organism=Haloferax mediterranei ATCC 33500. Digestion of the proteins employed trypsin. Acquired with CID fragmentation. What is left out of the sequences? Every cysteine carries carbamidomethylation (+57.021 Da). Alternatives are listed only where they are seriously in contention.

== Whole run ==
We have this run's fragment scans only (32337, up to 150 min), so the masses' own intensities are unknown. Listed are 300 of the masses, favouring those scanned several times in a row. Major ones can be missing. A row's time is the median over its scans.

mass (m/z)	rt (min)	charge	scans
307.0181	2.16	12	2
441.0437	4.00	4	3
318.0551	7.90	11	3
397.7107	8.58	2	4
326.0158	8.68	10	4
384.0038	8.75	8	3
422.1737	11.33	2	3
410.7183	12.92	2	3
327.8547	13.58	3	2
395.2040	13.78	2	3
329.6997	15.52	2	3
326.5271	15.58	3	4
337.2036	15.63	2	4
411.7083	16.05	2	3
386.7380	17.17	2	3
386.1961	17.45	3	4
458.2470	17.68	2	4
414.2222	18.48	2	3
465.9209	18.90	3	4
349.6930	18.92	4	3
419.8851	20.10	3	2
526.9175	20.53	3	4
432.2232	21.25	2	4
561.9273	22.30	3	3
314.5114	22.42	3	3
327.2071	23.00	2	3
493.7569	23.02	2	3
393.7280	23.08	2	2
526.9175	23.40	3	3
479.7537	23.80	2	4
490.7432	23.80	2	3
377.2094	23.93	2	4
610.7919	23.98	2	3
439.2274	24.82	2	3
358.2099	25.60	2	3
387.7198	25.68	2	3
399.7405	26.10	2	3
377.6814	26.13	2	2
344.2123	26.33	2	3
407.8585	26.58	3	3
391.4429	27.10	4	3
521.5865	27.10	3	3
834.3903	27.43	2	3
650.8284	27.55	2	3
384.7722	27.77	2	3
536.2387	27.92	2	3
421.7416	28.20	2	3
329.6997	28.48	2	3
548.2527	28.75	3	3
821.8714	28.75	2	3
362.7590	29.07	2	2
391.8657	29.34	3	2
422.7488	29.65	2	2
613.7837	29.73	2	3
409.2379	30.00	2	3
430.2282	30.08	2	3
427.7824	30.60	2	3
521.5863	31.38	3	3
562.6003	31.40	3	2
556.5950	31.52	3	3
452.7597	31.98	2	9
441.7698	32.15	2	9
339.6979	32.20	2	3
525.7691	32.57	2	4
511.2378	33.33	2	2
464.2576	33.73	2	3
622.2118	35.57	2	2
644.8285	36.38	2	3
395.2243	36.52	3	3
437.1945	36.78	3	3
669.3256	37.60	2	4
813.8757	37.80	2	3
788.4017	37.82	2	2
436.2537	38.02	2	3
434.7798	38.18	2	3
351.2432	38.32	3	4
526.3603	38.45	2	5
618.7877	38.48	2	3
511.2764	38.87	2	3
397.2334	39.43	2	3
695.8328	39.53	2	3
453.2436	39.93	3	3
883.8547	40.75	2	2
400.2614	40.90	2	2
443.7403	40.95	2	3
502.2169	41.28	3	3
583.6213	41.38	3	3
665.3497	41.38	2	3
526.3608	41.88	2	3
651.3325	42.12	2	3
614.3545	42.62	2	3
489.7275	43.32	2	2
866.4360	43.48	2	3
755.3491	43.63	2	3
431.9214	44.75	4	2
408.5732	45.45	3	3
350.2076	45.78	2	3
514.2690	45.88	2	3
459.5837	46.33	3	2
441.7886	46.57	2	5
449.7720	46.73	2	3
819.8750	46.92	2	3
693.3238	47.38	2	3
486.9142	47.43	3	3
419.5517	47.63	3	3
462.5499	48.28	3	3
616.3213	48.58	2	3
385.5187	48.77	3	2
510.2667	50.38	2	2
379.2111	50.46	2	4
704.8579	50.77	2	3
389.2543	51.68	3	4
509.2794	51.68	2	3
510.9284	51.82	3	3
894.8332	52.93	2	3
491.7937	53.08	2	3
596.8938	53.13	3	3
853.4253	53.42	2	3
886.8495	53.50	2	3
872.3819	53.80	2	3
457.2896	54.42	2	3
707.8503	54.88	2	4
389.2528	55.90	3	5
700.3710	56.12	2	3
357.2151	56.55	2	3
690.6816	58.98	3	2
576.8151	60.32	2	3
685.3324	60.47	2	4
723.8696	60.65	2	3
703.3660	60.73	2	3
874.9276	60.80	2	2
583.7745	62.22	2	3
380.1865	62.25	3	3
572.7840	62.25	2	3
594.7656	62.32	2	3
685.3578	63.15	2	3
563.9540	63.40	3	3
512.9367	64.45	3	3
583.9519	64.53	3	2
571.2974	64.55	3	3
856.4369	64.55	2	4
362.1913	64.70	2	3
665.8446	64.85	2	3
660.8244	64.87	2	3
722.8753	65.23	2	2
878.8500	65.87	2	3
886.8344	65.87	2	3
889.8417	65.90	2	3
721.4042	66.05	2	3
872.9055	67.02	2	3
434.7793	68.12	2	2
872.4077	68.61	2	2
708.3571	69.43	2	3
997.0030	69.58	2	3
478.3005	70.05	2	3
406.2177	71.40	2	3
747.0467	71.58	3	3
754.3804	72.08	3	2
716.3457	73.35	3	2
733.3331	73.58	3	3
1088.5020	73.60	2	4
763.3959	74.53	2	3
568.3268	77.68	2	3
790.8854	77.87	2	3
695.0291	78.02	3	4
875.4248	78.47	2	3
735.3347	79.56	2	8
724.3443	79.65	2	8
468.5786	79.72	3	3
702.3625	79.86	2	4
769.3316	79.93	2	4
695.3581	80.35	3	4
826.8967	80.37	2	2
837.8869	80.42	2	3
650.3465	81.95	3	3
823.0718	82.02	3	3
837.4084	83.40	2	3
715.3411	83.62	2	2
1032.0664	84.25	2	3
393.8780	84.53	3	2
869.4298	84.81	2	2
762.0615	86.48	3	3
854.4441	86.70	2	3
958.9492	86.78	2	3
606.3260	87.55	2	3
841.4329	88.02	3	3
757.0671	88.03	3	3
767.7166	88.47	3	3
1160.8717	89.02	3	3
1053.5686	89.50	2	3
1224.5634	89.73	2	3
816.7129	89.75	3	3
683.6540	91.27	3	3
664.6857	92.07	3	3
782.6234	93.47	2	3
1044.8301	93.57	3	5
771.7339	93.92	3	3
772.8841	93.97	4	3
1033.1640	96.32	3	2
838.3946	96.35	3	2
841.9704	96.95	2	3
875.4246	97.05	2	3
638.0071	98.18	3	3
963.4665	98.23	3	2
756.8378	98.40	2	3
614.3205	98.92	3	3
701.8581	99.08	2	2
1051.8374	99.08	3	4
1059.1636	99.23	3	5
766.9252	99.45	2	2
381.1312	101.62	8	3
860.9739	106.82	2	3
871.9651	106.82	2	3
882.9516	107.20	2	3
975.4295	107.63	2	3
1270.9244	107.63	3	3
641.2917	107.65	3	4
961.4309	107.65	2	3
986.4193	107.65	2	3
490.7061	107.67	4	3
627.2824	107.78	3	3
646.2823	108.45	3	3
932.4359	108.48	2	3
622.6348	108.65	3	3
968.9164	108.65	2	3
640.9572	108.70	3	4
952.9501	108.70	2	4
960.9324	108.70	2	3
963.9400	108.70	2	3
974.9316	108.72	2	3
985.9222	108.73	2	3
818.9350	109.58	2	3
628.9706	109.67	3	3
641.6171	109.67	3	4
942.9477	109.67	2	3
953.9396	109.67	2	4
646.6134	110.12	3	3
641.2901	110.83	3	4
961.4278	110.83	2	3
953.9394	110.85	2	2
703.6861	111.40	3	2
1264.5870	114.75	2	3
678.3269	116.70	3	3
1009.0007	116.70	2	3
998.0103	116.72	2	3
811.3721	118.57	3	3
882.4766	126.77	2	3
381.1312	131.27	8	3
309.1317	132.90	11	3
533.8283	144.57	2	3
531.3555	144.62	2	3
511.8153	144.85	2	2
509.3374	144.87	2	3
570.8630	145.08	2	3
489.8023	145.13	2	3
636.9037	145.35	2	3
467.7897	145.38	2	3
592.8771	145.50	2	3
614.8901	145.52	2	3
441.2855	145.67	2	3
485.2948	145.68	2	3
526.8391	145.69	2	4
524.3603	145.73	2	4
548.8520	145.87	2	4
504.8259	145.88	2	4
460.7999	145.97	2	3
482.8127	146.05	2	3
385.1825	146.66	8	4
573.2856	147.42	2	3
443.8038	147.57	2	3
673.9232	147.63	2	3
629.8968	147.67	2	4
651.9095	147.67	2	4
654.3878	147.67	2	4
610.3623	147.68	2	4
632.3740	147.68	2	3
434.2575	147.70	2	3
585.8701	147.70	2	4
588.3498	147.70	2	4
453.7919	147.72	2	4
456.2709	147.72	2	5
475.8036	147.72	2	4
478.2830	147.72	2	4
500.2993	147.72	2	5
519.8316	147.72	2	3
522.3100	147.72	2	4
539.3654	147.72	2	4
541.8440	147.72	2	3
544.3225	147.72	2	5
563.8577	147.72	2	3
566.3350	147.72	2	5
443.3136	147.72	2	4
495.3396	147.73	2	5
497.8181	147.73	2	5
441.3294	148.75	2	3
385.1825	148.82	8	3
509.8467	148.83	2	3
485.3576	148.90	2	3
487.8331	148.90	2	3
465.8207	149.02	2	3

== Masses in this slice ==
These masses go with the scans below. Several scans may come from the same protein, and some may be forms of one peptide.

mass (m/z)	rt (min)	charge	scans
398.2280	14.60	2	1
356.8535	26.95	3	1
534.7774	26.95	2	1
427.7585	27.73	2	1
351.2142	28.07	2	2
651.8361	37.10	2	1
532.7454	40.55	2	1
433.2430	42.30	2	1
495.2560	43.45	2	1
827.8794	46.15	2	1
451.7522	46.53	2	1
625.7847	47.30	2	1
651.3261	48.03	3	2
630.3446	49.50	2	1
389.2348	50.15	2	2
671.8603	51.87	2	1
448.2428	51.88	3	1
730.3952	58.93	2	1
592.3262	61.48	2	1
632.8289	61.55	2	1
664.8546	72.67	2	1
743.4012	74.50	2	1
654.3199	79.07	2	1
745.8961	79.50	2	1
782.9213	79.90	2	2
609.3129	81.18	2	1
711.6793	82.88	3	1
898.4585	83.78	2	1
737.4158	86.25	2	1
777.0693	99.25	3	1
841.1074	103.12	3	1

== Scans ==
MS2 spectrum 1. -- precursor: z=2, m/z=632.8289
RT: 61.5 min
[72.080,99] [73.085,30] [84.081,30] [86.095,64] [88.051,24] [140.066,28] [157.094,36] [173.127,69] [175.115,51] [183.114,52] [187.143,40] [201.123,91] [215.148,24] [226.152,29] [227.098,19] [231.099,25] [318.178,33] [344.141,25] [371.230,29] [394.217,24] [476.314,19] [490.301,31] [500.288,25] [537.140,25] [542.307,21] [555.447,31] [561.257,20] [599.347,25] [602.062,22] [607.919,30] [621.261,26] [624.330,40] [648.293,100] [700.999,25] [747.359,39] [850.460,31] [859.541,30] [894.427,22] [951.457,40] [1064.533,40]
Rank 1: VTLGFVSAEADR, probability 99%
Annotated peaks: 648.29 y6; 72.08 imm. V; 201.12 b2; 173.13 a2; 86.10 imm. L/I; 183.11 b2-H2O; 1064.53 y10; 951.46 y9; 747.36 y7; 318.18 internal LGF; 371.23 b4; 500.29 b5-H2O; 599.35 b6-H2O; 894.43 y8; 561.26 y5

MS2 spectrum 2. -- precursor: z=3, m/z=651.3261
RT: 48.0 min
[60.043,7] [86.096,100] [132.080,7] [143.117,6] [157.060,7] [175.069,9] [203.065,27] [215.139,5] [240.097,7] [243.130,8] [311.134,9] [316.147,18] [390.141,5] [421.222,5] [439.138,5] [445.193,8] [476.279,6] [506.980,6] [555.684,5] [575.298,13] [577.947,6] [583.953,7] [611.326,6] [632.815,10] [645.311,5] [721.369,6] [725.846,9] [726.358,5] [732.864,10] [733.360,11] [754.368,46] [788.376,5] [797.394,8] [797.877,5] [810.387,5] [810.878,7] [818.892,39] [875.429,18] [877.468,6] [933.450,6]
Rank 1: unknown

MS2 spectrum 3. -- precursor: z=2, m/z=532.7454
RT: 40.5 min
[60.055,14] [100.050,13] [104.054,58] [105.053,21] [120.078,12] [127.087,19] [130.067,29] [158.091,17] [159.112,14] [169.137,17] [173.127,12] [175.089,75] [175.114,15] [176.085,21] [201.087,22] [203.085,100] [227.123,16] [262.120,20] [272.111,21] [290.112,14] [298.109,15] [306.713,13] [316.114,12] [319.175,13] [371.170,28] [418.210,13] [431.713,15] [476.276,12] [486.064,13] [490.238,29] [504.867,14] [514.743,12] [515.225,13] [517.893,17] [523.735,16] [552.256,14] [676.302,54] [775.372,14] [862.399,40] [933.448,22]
Rank 1: MASVGEEWR, probability 99%
Annotated peaks: 203.09 b2; 175.09 a2; 104.05 imm. M; 676.30 y5; 862.40 y7; 490.24 y3; 371.17 b4-H2O; 933.45 y8; 272.11 b3-H2O; 262.12 a3; 158.09 y1-NH3; 523.74 prec-H2O++; 431.71 y7++; 775.37 y6; 290.11 b3; 316.11 internal GEE

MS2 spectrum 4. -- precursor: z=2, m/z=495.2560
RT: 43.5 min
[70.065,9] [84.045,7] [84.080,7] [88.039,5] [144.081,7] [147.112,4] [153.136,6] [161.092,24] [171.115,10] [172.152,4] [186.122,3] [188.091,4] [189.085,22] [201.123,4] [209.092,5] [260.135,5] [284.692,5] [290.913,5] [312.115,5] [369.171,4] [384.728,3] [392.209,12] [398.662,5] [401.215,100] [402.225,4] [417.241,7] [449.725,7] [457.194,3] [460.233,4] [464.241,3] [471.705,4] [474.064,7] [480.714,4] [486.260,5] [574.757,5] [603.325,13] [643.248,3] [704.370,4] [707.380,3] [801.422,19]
Rank 1: TSPTWLER, probability 99%
Annotated peaks: 401.22 y6++; 161.09 a2; 189.09 b2; 801.42 y6; 603.33 y4; 392.21 y6-H2O++; 70.07 imm. P; 84.05 imm. E-H2O; 417.24 y3; 369.17 b4-H2O; 704.37 y5

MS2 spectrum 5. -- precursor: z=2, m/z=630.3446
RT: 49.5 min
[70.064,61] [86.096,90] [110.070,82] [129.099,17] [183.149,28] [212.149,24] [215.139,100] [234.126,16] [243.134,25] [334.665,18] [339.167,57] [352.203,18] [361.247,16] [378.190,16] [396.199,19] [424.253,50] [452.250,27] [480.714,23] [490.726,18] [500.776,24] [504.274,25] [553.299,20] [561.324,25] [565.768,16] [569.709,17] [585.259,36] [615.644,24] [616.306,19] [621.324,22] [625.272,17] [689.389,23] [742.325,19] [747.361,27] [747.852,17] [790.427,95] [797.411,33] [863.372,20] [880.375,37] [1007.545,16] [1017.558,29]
Rank 1: EIGGLTQAETLK, probability 90%
Annotated peaks: 215.14 a2; 790.43 y7; 86.10 imm. L/I; 339.17 b4-H2O; 1017.56 y10; 452.25 b5-H2O; 561.32 y5; 243.13 b2; 500.78 y10-NH3++; 689.39 y6; 553.30 b6-H2O; 361.25 y3

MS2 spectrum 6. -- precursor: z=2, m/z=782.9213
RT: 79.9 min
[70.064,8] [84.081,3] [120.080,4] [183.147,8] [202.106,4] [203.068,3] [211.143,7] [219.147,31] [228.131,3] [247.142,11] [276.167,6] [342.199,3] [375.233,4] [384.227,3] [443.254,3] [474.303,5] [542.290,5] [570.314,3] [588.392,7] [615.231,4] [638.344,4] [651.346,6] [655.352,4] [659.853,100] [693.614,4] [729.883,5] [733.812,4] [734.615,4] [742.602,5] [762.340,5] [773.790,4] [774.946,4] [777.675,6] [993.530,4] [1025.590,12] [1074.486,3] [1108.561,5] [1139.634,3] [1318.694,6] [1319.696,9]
Rank 1: FVPLDNEYLVVTR, probability 99%
Annotated peaks: 659.85 y11++; 219.15 a2; 247.14 b2; 1319.70 y11 isotope; 70.06 imm. P; 183.15 internal PL-CO; 211.14 internal PL; 1318.69 y11; 276.17 y2; 651.35 y11-NH3++; 474.30 y4; 1108.56 y9; 375.23 y3; 120.08 imm. F; 993.53 y8

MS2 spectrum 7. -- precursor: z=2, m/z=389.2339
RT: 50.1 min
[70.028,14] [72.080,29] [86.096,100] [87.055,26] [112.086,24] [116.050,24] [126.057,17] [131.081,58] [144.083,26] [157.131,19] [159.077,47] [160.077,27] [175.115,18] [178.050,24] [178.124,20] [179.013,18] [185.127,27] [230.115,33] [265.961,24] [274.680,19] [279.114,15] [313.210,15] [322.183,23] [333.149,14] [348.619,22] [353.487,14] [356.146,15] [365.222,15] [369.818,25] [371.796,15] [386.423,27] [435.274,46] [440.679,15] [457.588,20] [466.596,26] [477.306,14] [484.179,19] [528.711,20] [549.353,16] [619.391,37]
Rank 1: SAALIFR, probability 55% or none of these, probability 45%
Annotated peaks: 86.10 imm. L/I; 131.08 a2; 159.08 b2; 435.27 y3; 619.39 y5; 230.12 b3; 112.09 imm. R-NH3; 322.18 y2; 274.68 y4++

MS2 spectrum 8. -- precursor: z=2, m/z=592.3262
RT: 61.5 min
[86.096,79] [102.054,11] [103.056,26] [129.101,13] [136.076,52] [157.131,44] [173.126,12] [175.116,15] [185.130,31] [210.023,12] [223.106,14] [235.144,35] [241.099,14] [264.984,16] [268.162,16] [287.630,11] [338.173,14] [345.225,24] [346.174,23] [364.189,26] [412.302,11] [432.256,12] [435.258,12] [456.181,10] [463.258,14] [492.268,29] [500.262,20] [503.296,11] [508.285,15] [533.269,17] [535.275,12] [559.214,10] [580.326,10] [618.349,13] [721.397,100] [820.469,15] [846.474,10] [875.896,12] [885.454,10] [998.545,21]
Rank 1: LSYVGGVYLGR, probability 99%
Annotated peaks: 721.40 y7; 86.10 imm. L/I; 136.08 imm. Y; 492.27 y9++; 364.19 b3; 345.23 y3; 346.17 b3-H2O; 175.12 y1; 820.47 y8; 508.29 y4; 463.26 b4; 435.26 a4; 173.13 a2

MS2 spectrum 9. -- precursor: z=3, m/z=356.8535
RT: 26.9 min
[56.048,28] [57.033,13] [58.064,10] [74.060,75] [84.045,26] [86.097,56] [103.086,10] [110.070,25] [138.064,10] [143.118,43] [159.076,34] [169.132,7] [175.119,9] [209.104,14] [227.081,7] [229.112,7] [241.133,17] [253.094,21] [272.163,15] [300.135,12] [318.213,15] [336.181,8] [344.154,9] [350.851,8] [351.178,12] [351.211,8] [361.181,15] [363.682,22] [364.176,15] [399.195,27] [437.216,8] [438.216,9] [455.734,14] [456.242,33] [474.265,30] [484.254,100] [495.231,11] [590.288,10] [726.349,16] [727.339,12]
Rank 1: TGLAHDLADR, probability 99%
Annotated peaks: 484.25 y9++; 74.06 a1; 86.10 imm. L/I; 159.08 b2; 474.27 y4; 399.20 y7++; 110.07 imm. H; 363.68 y6++; 253.09 internal HD; 726.35 y6; 361.18 y3; 272.16 b3; 209.10 internal AH; 455.73 y8++; 351.18 prec-NH3+++; 175.12 y1; 344.15 y3-NH3; 350.85 prec-H2O+++; 437.22 internal LAHD

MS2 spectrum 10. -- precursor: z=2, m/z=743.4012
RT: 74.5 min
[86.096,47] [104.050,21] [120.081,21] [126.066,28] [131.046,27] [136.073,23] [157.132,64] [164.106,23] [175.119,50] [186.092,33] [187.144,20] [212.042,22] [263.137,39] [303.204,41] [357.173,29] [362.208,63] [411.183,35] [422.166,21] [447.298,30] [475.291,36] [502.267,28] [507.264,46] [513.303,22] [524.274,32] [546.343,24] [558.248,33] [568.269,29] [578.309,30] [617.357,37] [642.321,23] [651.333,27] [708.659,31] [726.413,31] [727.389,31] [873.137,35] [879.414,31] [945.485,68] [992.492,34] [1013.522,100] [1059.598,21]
Rank 1: ALENIDNVVETIR, probability 90%
Annotated peaks: 945.49 y8; 157.13 a2; 175.12 y1; 86.10 imm. L/I; 617.36 y5; 411.18 b4-NH3; 524.27 b5-NH3; 578.31 y10-NH3++; 651.33 y11++; 642.32 y11-H2O++

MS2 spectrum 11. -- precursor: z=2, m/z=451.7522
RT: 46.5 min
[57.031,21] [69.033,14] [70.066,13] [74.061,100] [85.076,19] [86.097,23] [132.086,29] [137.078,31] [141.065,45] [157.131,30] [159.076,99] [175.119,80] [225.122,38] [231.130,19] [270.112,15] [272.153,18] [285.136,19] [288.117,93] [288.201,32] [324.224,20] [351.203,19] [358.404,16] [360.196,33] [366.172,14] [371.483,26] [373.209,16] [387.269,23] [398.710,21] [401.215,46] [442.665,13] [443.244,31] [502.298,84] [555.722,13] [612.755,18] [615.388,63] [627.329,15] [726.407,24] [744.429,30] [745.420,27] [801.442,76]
Rank 1: TGELDVLR, probability 99%
Annotated peaks: 74.06 a1; 159.08 b2; 288.12 b3; 502.30 y4; 175.12 y1; 801.44 y7; 615.39 y5; 141.07 b2-H2O; 288.20 y2; 443.24 prec-NH3++; 744.43 y6; 726.41 y6-H2O; 86.10 imm. L/I; 387.27 y3; 270.11 b3-H2O

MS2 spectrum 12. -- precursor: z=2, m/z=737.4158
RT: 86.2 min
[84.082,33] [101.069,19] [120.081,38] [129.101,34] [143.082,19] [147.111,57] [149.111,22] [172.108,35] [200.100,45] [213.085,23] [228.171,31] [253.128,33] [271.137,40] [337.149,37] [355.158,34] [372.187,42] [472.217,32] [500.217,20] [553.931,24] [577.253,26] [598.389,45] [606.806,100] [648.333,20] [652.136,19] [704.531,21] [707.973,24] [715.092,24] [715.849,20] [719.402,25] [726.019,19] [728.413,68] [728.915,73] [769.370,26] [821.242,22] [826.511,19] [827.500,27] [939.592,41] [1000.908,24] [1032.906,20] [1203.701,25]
Rank 1: QAATYILDPLQIK, probability 99%
Annotated peaks: 728.92 prec-NH3++; 728.41 prec-H2O++; 147.11 y1; 598.39 y5; 200.10 b2; 372.19 b4; 939.59 y8; 271.14 b3; 172.11 a2; 355.16 b4-NH3; 129.10 y1-H2O; 253.13 b3-H2O; 1203.70 y10; 213.09 internal DP; 648.33 b6; 101.07 a1; 826.51 y7; 143.08 internal AA

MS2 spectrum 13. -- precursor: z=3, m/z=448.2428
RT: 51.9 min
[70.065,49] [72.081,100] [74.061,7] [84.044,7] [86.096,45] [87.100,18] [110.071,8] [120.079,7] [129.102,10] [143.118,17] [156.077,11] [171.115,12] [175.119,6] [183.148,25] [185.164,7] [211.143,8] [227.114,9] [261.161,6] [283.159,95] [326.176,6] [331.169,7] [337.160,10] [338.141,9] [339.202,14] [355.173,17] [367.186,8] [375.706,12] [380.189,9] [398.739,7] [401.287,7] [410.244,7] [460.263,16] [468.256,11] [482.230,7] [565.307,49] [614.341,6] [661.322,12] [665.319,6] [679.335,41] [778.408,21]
Rank 1: ELHELGVPIQAH, probability 99%
Annotated peaks: 72.08 imm. V; 283.16 y5++; 70.07 imm. P; 565.31 y5; 86.10 imm. L/I; 679.34 b6; 183.15 internal PI-CO; 778.41 b7; 355.17 y3; 339.20 internal PIQ; 661.32 b6-H2O; 156.08 y1; 468.26 y4; 337.16 y3-H2O; 380.19 b3; 227.11 y2; 338.14 y3-NH3; 110.07 imm. H; 211.14 internal PI; 84.04 imm. E-H2O; 331.17 b6-H2O++

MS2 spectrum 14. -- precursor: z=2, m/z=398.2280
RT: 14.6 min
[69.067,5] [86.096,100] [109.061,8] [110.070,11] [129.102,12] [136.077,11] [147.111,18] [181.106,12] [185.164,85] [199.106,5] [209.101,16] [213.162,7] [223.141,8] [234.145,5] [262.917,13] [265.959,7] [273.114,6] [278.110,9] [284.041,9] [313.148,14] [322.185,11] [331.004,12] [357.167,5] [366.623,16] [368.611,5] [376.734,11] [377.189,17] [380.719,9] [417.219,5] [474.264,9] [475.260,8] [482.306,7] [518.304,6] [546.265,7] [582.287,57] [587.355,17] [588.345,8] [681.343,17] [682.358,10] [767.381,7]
Rank 1: no reliable match

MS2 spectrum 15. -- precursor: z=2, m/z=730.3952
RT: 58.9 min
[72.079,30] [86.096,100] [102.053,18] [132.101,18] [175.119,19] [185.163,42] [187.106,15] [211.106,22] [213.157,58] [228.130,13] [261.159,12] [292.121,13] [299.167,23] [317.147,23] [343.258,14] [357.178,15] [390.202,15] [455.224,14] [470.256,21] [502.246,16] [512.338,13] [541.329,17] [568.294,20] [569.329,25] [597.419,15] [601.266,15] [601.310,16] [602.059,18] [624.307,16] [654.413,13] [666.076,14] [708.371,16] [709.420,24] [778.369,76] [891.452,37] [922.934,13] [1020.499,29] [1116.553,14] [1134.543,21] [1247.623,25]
Rank 1: IVINELPYQENK, probability 99%
Annotated peaks: 86.10 imm. L/I; 778.37 y6; 213.16 b2; 185.16 a2; 891.45 y7; 72.08 imm. V; 1020.50 y8; 1247.62 y10; 569.33 b5; 1134.54 y9; 470.26 internal INEL; 102.05 imm. E; 541.33 a5; 502.25 y8-NH3++; 624.31 y10++; 357.18 internal INE; 390.20 y3; 1116.55 y9-H2O; 261.16 y2

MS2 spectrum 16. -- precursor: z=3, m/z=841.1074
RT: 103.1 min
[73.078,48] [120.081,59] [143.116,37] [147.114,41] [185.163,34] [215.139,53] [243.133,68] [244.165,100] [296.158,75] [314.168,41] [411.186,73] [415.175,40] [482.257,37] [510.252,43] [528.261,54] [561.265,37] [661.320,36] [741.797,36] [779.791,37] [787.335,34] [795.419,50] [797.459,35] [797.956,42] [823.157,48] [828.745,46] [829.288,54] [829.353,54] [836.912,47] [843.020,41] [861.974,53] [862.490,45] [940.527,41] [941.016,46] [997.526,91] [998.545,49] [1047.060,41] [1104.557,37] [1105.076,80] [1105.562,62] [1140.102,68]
Rank 1: ELADVDGVEPHLLVDSASGLFLPK, probability 90%
Annotated peaks: 244.17 y2; 997.53 y19++; 296.16 b3-H2O; 411.19 b4-H2O; 1140.10 y22++; 243.13 b2; 120.08 imm. F; 528.26 b5; 861.97 y16++; 215.14 a2; 510.25 b5-H2O; 797.96 y15++ isotope; 314.17 b3; 1047.06 y20++; 147.11 y1; 797.46 y15++

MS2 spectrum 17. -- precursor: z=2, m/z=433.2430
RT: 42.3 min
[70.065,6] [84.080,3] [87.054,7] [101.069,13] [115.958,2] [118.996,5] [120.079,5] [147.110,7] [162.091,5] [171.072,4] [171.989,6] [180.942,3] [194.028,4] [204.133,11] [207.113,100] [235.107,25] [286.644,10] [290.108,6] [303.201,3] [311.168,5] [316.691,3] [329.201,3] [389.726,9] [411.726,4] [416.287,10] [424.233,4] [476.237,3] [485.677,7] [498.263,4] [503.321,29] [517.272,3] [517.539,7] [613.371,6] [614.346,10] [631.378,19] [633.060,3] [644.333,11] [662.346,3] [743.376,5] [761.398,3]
Rank 1: SFQSLVGK, probability 99%
Annotated peaks: 207.11 a2; 503.32 y5; 235.11 b2; 631.38 y6; 101.07 imm. Q; 644.33 b6-H2O; 204.13 y2; 614.35 y6-NH3; 416.29 y4; 389.73 y7++; 613.37 y6-H2O; 120.08 imm. F; 424.23 prec-H2O++; 84.08 imm. K-NH3; 303.20 y3; 662.35 b6

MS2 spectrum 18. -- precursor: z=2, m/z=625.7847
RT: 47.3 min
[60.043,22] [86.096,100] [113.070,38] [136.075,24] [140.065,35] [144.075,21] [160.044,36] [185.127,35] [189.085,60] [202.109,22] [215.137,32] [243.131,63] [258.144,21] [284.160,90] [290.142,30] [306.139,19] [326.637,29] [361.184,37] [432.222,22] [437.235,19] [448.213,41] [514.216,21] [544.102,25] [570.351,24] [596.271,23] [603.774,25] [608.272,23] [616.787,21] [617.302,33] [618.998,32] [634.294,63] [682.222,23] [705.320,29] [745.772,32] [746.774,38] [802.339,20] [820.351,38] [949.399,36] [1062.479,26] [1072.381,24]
Rank 1: STLEDAWSADR, probability 99%
Annotated peaks: 86.10 imm. L/I; 284.16 b3-H2O; 634.29 y5; 243.13 internal LE; 189.09 b2; 448.21 y4; 820.35 y7; 361.18 y3; 949.40 y8; 215.14 internal TL; 290.14 y2; 705.32 y6; 1062.48 y9; 60.04 a1; 616.79 prec-H2O++; 802.34 y7-H2O

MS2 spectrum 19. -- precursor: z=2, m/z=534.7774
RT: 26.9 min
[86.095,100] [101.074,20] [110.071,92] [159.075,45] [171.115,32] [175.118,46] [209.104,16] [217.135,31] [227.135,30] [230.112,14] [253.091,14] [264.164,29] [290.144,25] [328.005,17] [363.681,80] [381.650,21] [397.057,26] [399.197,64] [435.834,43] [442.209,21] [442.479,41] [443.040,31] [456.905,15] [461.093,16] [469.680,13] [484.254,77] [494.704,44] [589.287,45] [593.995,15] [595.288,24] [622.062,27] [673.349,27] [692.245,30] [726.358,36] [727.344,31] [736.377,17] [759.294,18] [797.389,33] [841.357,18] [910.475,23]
The same neutral mass as scan 9, at another charge and at about the same time. Shared peaks include scan 9's b2, y1, y6, y6++, y7++ and y9++.
Rank 1: TGLAHDLADR, probability 99%
Annotated peaks: 86.10 imm. L/I; 110.07 imm. H; 363.68 y6++; 484.25 y9++; 399.20 y7++; 175.12 y1; 159.08 b2; 589.29 y5; 726.36 y6; 797.39 y7; 171.12 internal GL; 290.14 y2; 595.29 b6; 910.48 y8; 209.10 internal AH; 253.09 internal HD

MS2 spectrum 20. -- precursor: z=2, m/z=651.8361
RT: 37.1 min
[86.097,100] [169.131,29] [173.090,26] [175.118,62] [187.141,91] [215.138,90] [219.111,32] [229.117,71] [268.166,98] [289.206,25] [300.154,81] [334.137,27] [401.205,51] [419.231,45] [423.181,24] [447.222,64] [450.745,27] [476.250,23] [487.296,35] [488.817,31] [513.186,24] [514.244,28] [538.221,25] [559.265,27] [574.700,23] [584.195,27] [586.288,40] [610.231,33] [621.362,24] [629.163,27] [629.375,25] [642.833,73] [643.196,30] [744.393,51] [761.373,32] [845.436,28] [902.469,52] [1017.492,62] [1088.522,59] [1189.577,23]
Rank 1: ITADGTDAAAAGLR, probability 99%
Annotated peaks: 86.10 imm. L/I; 268.17 b3-H2O; 187.14 a2; 215.14 b2; 642.83 prec-H2O++; 175.12 y1; 1017.49 y11; 1088.52 y12; 902.47 y10; 744.39 y8; 401.21 b4; 586.29 y13-H2O++; 487.30 y5; 845.44 y9; 559.27 b6; 173.09 internal TA; 629.38 y7; 1189.58 y13

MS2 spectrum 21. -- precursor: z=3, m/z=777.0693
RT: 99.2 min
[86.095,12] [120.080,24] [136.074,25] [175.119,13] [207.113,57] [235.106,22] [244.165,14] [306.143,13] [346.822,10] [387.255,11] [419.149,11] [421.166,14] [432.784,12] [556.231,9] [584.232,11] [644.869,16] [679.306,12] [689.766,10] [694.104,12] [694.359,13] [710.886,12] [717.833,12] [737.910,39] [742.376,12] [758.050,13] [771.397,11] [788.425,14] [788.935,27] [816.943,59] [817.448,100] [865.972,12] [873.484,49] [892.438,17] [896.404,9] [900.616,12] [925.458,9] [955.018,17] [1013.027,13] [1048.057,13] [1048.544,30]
Rank 1: SFADYLGTWPELPEPVRPVR, probability 90%
Annotated peaks: 817.45 y14++ isotope; 816.94 y14++; 207.11 a2; 873.48 y15++; 737.91 y12++; 136.07 imm. Y; 120.08 imm. F; 235.11 b2; 955.02 y16++; 644.87 y11++; 788.43 y13++; 421.17 b4; 306.14 b3; 1048.06 y18++; 175.12 y1; 86.10 imm. L/I; 679.31 b6-H2O; 584.23 b5; 771.40 prec-NH3+++

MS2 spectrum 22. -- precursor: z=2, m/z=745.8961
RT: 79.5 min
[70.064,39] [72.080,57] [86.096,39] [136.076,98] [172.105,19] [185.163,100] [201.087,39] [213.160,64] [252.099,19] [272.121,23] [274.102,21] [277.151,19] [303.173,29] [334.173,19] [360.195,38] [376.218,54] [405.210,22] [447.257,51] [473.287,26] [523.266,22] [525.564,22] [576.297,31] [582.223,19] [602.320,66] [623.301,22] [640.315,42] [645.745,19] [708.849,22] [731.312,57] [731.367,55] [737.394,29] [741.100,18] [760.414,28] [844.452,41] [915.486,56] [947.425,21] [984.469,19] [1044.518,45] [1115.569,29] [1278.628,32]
Rank 1: VLYAEALEELGQR, probability 99%
Annotated peaks: 185.16 a2; 136.08 imm. Y; 602.32 y5; 213.16 b2; 72.08 imm. V; 915.49 y8; 731.37 y6; 376.22 b3; 447.26 b4; 1044.52 y9; 844.45 y7; 86.10 imm. L/I; 201.09 internal AE; 360.20 y3; 1278.63 y11; 576.30 b5; 737.39 prec-NH3++; 303.17 y2; 1115.57 y10; 760.41 b7; 473.29 y4; 272.12 internal AEA; 277.15 internal LY

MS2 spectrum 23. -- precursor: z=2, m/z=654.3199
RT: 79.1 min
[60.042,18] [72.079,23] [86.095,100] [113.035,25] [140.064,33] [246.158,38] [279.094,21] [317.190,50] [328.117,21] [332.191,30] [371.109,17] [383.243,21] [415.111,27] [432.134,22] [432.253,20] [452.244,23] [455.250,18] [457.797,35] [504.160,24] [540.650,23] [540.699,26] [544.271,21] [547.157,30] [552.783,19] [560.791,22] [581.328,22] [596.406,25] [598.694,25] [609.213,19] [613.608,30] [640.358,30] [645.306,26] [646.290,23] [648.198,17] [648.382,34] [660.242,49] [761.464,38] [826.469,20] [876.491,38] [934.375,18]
Rank 1: [Carbamyl]-SDGEDLFAIAAR, probability 40% or none of these, probability 60%
Annotated peaks: 86.10 imm. L/I; 317.19 y3; 660.24 b6; 876.49 y8; 246.16 y2; 761.46 y7; 648.38 y6; 547.16 b5; 645.31 prec-H2O++; 432.13 b4

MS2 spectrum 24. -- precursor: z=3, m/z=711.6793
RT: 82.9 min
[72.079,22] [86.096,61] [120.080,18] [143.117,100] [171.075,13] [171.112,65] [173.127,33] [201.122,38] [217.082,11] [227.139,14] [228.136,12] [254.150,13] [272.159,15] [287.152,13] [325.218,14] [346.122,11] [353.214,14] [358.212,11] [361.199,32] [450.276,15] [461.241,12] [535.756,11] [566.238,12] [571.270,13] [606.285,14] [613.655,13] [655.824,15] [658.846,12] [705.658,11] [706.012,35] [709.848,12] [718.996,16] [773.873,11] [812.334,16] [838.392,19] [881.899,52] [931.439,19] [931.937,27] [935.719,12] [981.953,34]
Rank 1: AVTVSEEYLASLEHGADWR, probability 90%
Annotated peaks: 143.12 a2; 171.11 b2; 86.10 imm. L/I; 881.90 y15++; 201.12 internal VT; 706.01 prec-NH3+++; 981.95 y17++; 173.13 internal VT-CO; 361.20 y2; 931.94 y16++ isotope; 72.08 imm. V; 838.39 y14++; 931.44 y16++; 272.16 b3; 353.21 b4-H2O; 571.27 y10++; 254.15 b3-H2O; 773.87 y13++; 346.12 internal SEE; 535.76 y9++; 217.08 internal SE

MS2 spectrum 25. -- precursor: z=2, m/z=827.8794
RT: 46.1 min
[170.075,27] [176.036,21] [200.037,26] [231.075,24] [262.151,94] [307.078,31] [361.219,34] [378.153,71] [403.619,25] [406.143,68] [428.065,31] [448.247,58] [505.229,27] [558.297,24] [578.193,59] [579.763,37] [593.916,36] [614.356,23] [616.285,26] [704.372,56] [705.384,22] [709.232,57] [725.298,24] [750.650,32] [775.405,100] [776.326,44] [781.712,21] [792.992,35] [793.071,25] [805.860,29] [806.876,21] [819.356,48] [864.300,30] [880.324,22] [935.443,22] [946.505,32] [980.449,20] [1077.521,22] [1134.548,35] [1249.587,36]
Rank 1: unidentified

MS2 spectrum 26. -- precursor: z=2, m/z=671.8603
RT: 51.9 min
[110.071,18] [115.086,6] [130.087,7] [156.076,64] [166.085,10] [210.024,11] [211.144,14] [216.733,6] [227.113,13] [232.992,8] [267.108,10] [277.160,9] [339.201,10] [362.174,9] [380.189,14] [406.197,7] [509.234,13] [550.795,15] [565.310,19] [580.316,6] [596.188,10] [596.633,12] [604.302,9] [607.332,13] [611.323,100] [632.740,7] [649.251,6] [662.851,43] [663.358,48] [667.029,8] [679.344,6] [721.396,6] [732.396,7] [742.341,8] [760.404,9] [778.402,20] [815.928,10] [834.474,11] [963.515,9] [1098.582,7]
The same neutral mass as scan 13, in a different charge state and at about the same time. The peaks in common include scan 13's b3, b6, b7, y1, y2 and y5.
Rank 1: ELHELGVPIQAH, probability 99%
Annotated peaks: 156.08 y1; 663.36 prec-NH3++; 662.85 prec-H2O++; 778.40 b7; 565.31 y5; 110.07 imm. H; 550.80 y10++; 380.19 b3; 211.14 internal PI; 509.23 b4; 227.11 y2; 607.33 y11++; 834.47 y8; 267.11 internal HE; 339.20 internal PIQ; 604.30 b5-H2O; 760.40 b7-H2O; 963.52 y9; 1098.58 b10-H2O; 679.34 b6; 721.40 y7

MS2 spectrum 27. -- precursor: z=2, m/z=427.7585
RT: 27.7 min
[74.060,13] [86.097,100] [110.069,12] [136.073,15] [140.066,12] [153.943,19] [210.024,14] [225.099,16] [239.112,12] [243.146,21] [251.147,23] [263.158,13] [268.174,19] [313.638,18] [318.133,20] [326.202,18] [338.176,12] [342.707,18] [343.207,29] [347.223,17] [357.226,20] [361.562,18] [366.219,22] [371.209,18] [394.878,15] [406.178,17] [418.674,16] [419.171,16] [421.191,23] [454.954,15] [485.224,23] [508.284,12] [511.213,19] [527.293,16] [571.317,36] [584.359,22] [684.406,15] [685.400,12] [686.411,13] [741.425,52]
Rank 1: LGISHLSK, probability 95%
Annotated peaks: 86.10 imm. L/I; 741.43 y7; 571.32 y5; 371.21 y7++; 342.71 y6++; 347.22 y3; 684.41 y6; 508.28 b5; 110.07 imm. H

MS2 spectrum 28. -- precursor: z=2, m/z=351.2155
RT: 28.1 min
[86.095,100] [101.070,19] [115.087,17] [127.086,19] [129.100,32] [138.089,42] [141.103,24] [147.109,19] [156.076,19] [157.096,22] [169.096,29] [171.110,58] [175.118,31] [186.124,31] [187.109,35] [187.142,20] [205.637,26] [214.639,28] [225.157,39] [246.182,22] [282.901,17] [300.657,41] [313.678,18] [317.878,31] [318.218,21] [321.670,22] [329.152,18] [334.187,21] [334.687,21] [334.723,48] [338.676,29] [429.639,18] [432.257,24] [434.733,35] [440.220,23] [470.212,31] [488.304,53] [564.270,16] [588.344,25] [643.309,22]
Rank 1: IGVTVGR, probability 45% or none of these, probability 55%
Annotated peaks: 86.10 imm. L/I; 171.11 b2; 175.12 y1; 588.34 y6; 432.26 y4

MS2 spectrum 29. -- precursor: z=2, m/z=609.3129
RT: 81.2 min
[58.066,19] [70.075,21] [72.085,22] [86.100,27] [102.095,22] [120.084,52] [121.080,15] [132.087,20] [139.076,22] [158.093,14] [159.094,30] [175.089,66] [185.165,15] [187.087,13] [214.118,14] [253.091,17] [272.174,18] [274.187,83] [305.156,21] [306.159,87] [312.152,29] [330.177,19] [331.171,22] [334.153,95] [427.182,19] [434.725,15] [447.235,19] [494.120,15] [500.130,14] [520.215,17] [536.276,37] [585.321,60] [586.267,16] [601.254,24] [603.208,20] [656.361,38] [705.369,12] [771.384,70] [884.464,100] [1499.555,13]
Rank 1: FWLDAPVDVR, probability 90%
Annotated peaks: 334.15 b2; 306.16 a2; 274.19 y2; 120.08 imm. F; 656.36 y6; 159.09 imm. W; 447.24 b3; 158.09 y1-NH3

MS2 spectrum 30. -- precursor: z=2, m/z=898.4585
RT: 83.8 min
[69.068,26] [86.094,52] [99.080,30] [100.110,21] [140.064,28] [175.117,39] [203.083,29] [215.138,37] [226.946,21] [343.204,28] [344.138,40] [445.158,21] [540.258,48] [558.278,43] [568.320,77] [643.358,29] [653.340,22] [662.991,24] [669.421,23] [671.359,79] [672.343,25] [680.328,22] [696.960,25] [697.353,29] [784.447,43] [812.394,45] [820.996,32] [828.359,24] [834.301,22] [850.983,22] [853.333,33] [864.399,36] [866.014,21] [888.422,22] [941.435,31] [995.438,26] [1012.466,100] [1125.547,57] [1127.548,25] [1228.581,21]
Rank 1: TLLDDIIAEDEPQPAR, probability 99%
Annotated peaks: 1012.47 y9; 671.36 b6; 568.32 y5; 1125.55 y10; 86.09 imm. L/I; 540.26 b5-H2O; 812.39 y7; 558.28 b5; 784.45 b7; 175.12 y1; 215.14 b2; 941.44 y8; 697.35 y6; 343.20 y3; 995.44 y9-NH3; 653.34 b6-H2O; 680.33 y6-NH3; 1228.58 b11; 445.16 internal AEDE

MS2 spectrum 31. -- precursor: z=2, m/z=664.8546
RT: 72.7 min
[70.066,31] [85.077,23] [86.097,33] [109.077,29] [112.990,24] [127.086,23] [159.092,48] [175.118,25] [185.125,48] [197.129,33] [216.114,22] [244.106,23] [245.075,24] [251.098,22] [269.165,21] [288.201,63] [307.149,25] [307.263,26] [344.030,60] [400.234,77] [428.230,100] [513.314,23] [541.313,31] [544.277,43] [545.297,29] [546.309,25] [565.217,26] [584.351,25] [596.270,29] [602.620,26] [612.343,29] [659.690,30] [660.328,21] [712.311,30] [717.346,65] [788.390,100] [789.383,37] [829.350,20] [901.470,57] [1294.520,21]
Rank 1: LAGWLAGDAADLR, probability 99%
Annotated peaks: 428.23 b4; 788.39 y8; 400.23 a4; 717.35 y7; 288.20 y2; 901.47 y9; 159.09 imm. W; 185.13 b2; 544.28 y10++; 86.10 imm. L/I; 541.31 b5; 612.34 b6; 545.30 y5; 584.35 a6; 175.12 y1; 244.11 internal GW; 513.31 a5; 660.33 y6

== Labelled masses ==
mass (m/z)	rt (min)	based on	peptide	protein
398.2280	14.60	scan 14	unknown	-
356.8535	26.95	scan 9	TGLAHDLADR	DUF4872 domain-containing protein (I3RAC7)
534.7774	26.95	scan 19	TGLAHDLADR	DUF4872 domain-containing protein (I3RAC7)
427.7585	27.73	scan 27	LGISHLSK	DUF4872 domain-containing protein (I3RAC7)
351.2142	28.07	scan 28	IGVTVGR (only a guess)	maa, if the peptide is right
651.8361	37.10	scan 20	ITADGTDAAAAGLR	DUF4872 domain-containing protein (I3RAC7)
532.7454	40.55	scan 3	MASVGEEWR	DUF4872 domain-containing protein (I3RAC7)
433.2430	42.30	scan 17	SFQSLVGK	gntP
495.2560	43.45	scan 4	TSPTWLER	DUF4872 domain-containing protein (I3RAC7)
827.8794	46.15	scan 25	unknown	-
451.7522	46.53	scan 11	TGELDVLR	Copper ABC transporter permease (I3R2X5)
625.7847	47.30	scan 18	STLEDAWSADR	DUF4872 domain-containing protein (I3RAC7)
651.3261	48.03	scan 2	unknown	-
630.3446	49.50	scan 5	EIGGLTQAETLK	gntP
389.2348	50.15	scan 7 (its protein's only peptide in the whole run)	SAALIFR (uncertain)	tbp1, if the peptide is right (rests on one peptide)
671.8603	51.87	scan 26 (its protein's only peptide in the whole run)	ELHELGVPIQAH	petE (rests on one peptide)
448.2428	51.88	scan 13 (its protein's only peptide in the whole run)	ELHELGVPIQAH	petE (rests on one peptide)
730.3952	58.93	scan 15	IVINELPYQENK	gyrA
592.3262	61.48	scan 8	LSYVGGVYLGR	Copper ABC transporter permease (I3R2X5)
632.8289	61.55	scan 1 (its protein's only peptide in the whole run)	VTLGFVSAEADR	DUF8163 domain-containing protein (M0ITU9) (rests on one peptide)
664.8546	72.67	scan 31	LAGWLAGDAADLR	cmk
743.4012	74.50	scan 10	ALENIDNVVETIR	gyrA
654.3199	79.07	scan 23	[Carbamyl]-SDGEDLFAIAAR (only a guess)	Copper ABC transporter permease (I3R2X5), if the peptide is right
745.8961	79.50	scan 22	VLYAEALEELGQR	DUF4872 domain-containing protein (I3RAC7)
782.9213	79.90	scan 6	FVPLDNEYLVVTR	DUF4872 domain-containing protein (I3RAC7)
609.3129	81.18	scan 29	FWLDAPVDVR	cmk
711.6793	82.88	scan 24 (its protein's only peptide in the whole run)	AVTVSEEYLASLEHGADWR	DNA-binding protein (I3R0P8) (rests on one peptide)
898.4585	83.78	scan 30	TLLDDIIAEDEPQPAR	DUF4872 domain-containing protein (I3RAC7)
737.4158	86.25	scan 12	QAATYILDPLQIK	DUF4872 domain-containing protein (I3RAC7)
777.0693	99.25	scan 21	SFADYLGTWPELPEPVRPVR	DUF4872 domain-containing protein (I3RAC7)
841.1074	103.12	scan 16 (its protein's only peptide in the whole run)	ELADVDGVEPHLLVDSASGLFLPK	eif2BD2 (rests on one peptide)

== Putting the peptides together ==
- Scans 3, 4, 6, 9, 12, 18, 19, 20, 21, 22, 27 and 30: 11 peptides of DUF4872 domain-containing protein (HFX_6060, I3RAC7). These scans cover residues 60-67, 73-80, 152-175, 178-204, 220-239, 256-287 and 291-306 of its 339 residues.
- Scans 5 and 17: 2 peptides of Gluconate permease (gntP, I3R6S6). These scans cover residues 99-106 and 426-437 of its 464 residues.
- Scans 8 and 11: 2 peptides of Copper ABC transporter permease (HFX_0864, I3R2X5). These scans cover residues 82-89 and 96-106 of its 268 residues. Scan 23 may belong here too.
- Scans 10 and 15: 2 peptides of DNA gyrase subunit A (gyrA, I3R527). These scans cover residues 266-277 and 392-404 of its 854 residues.
- Scans 29 and 31: 2 peptides of Cytidylate kinase (cmk, I3R7I0). These scans cover residues 83-105 of its 192 residues.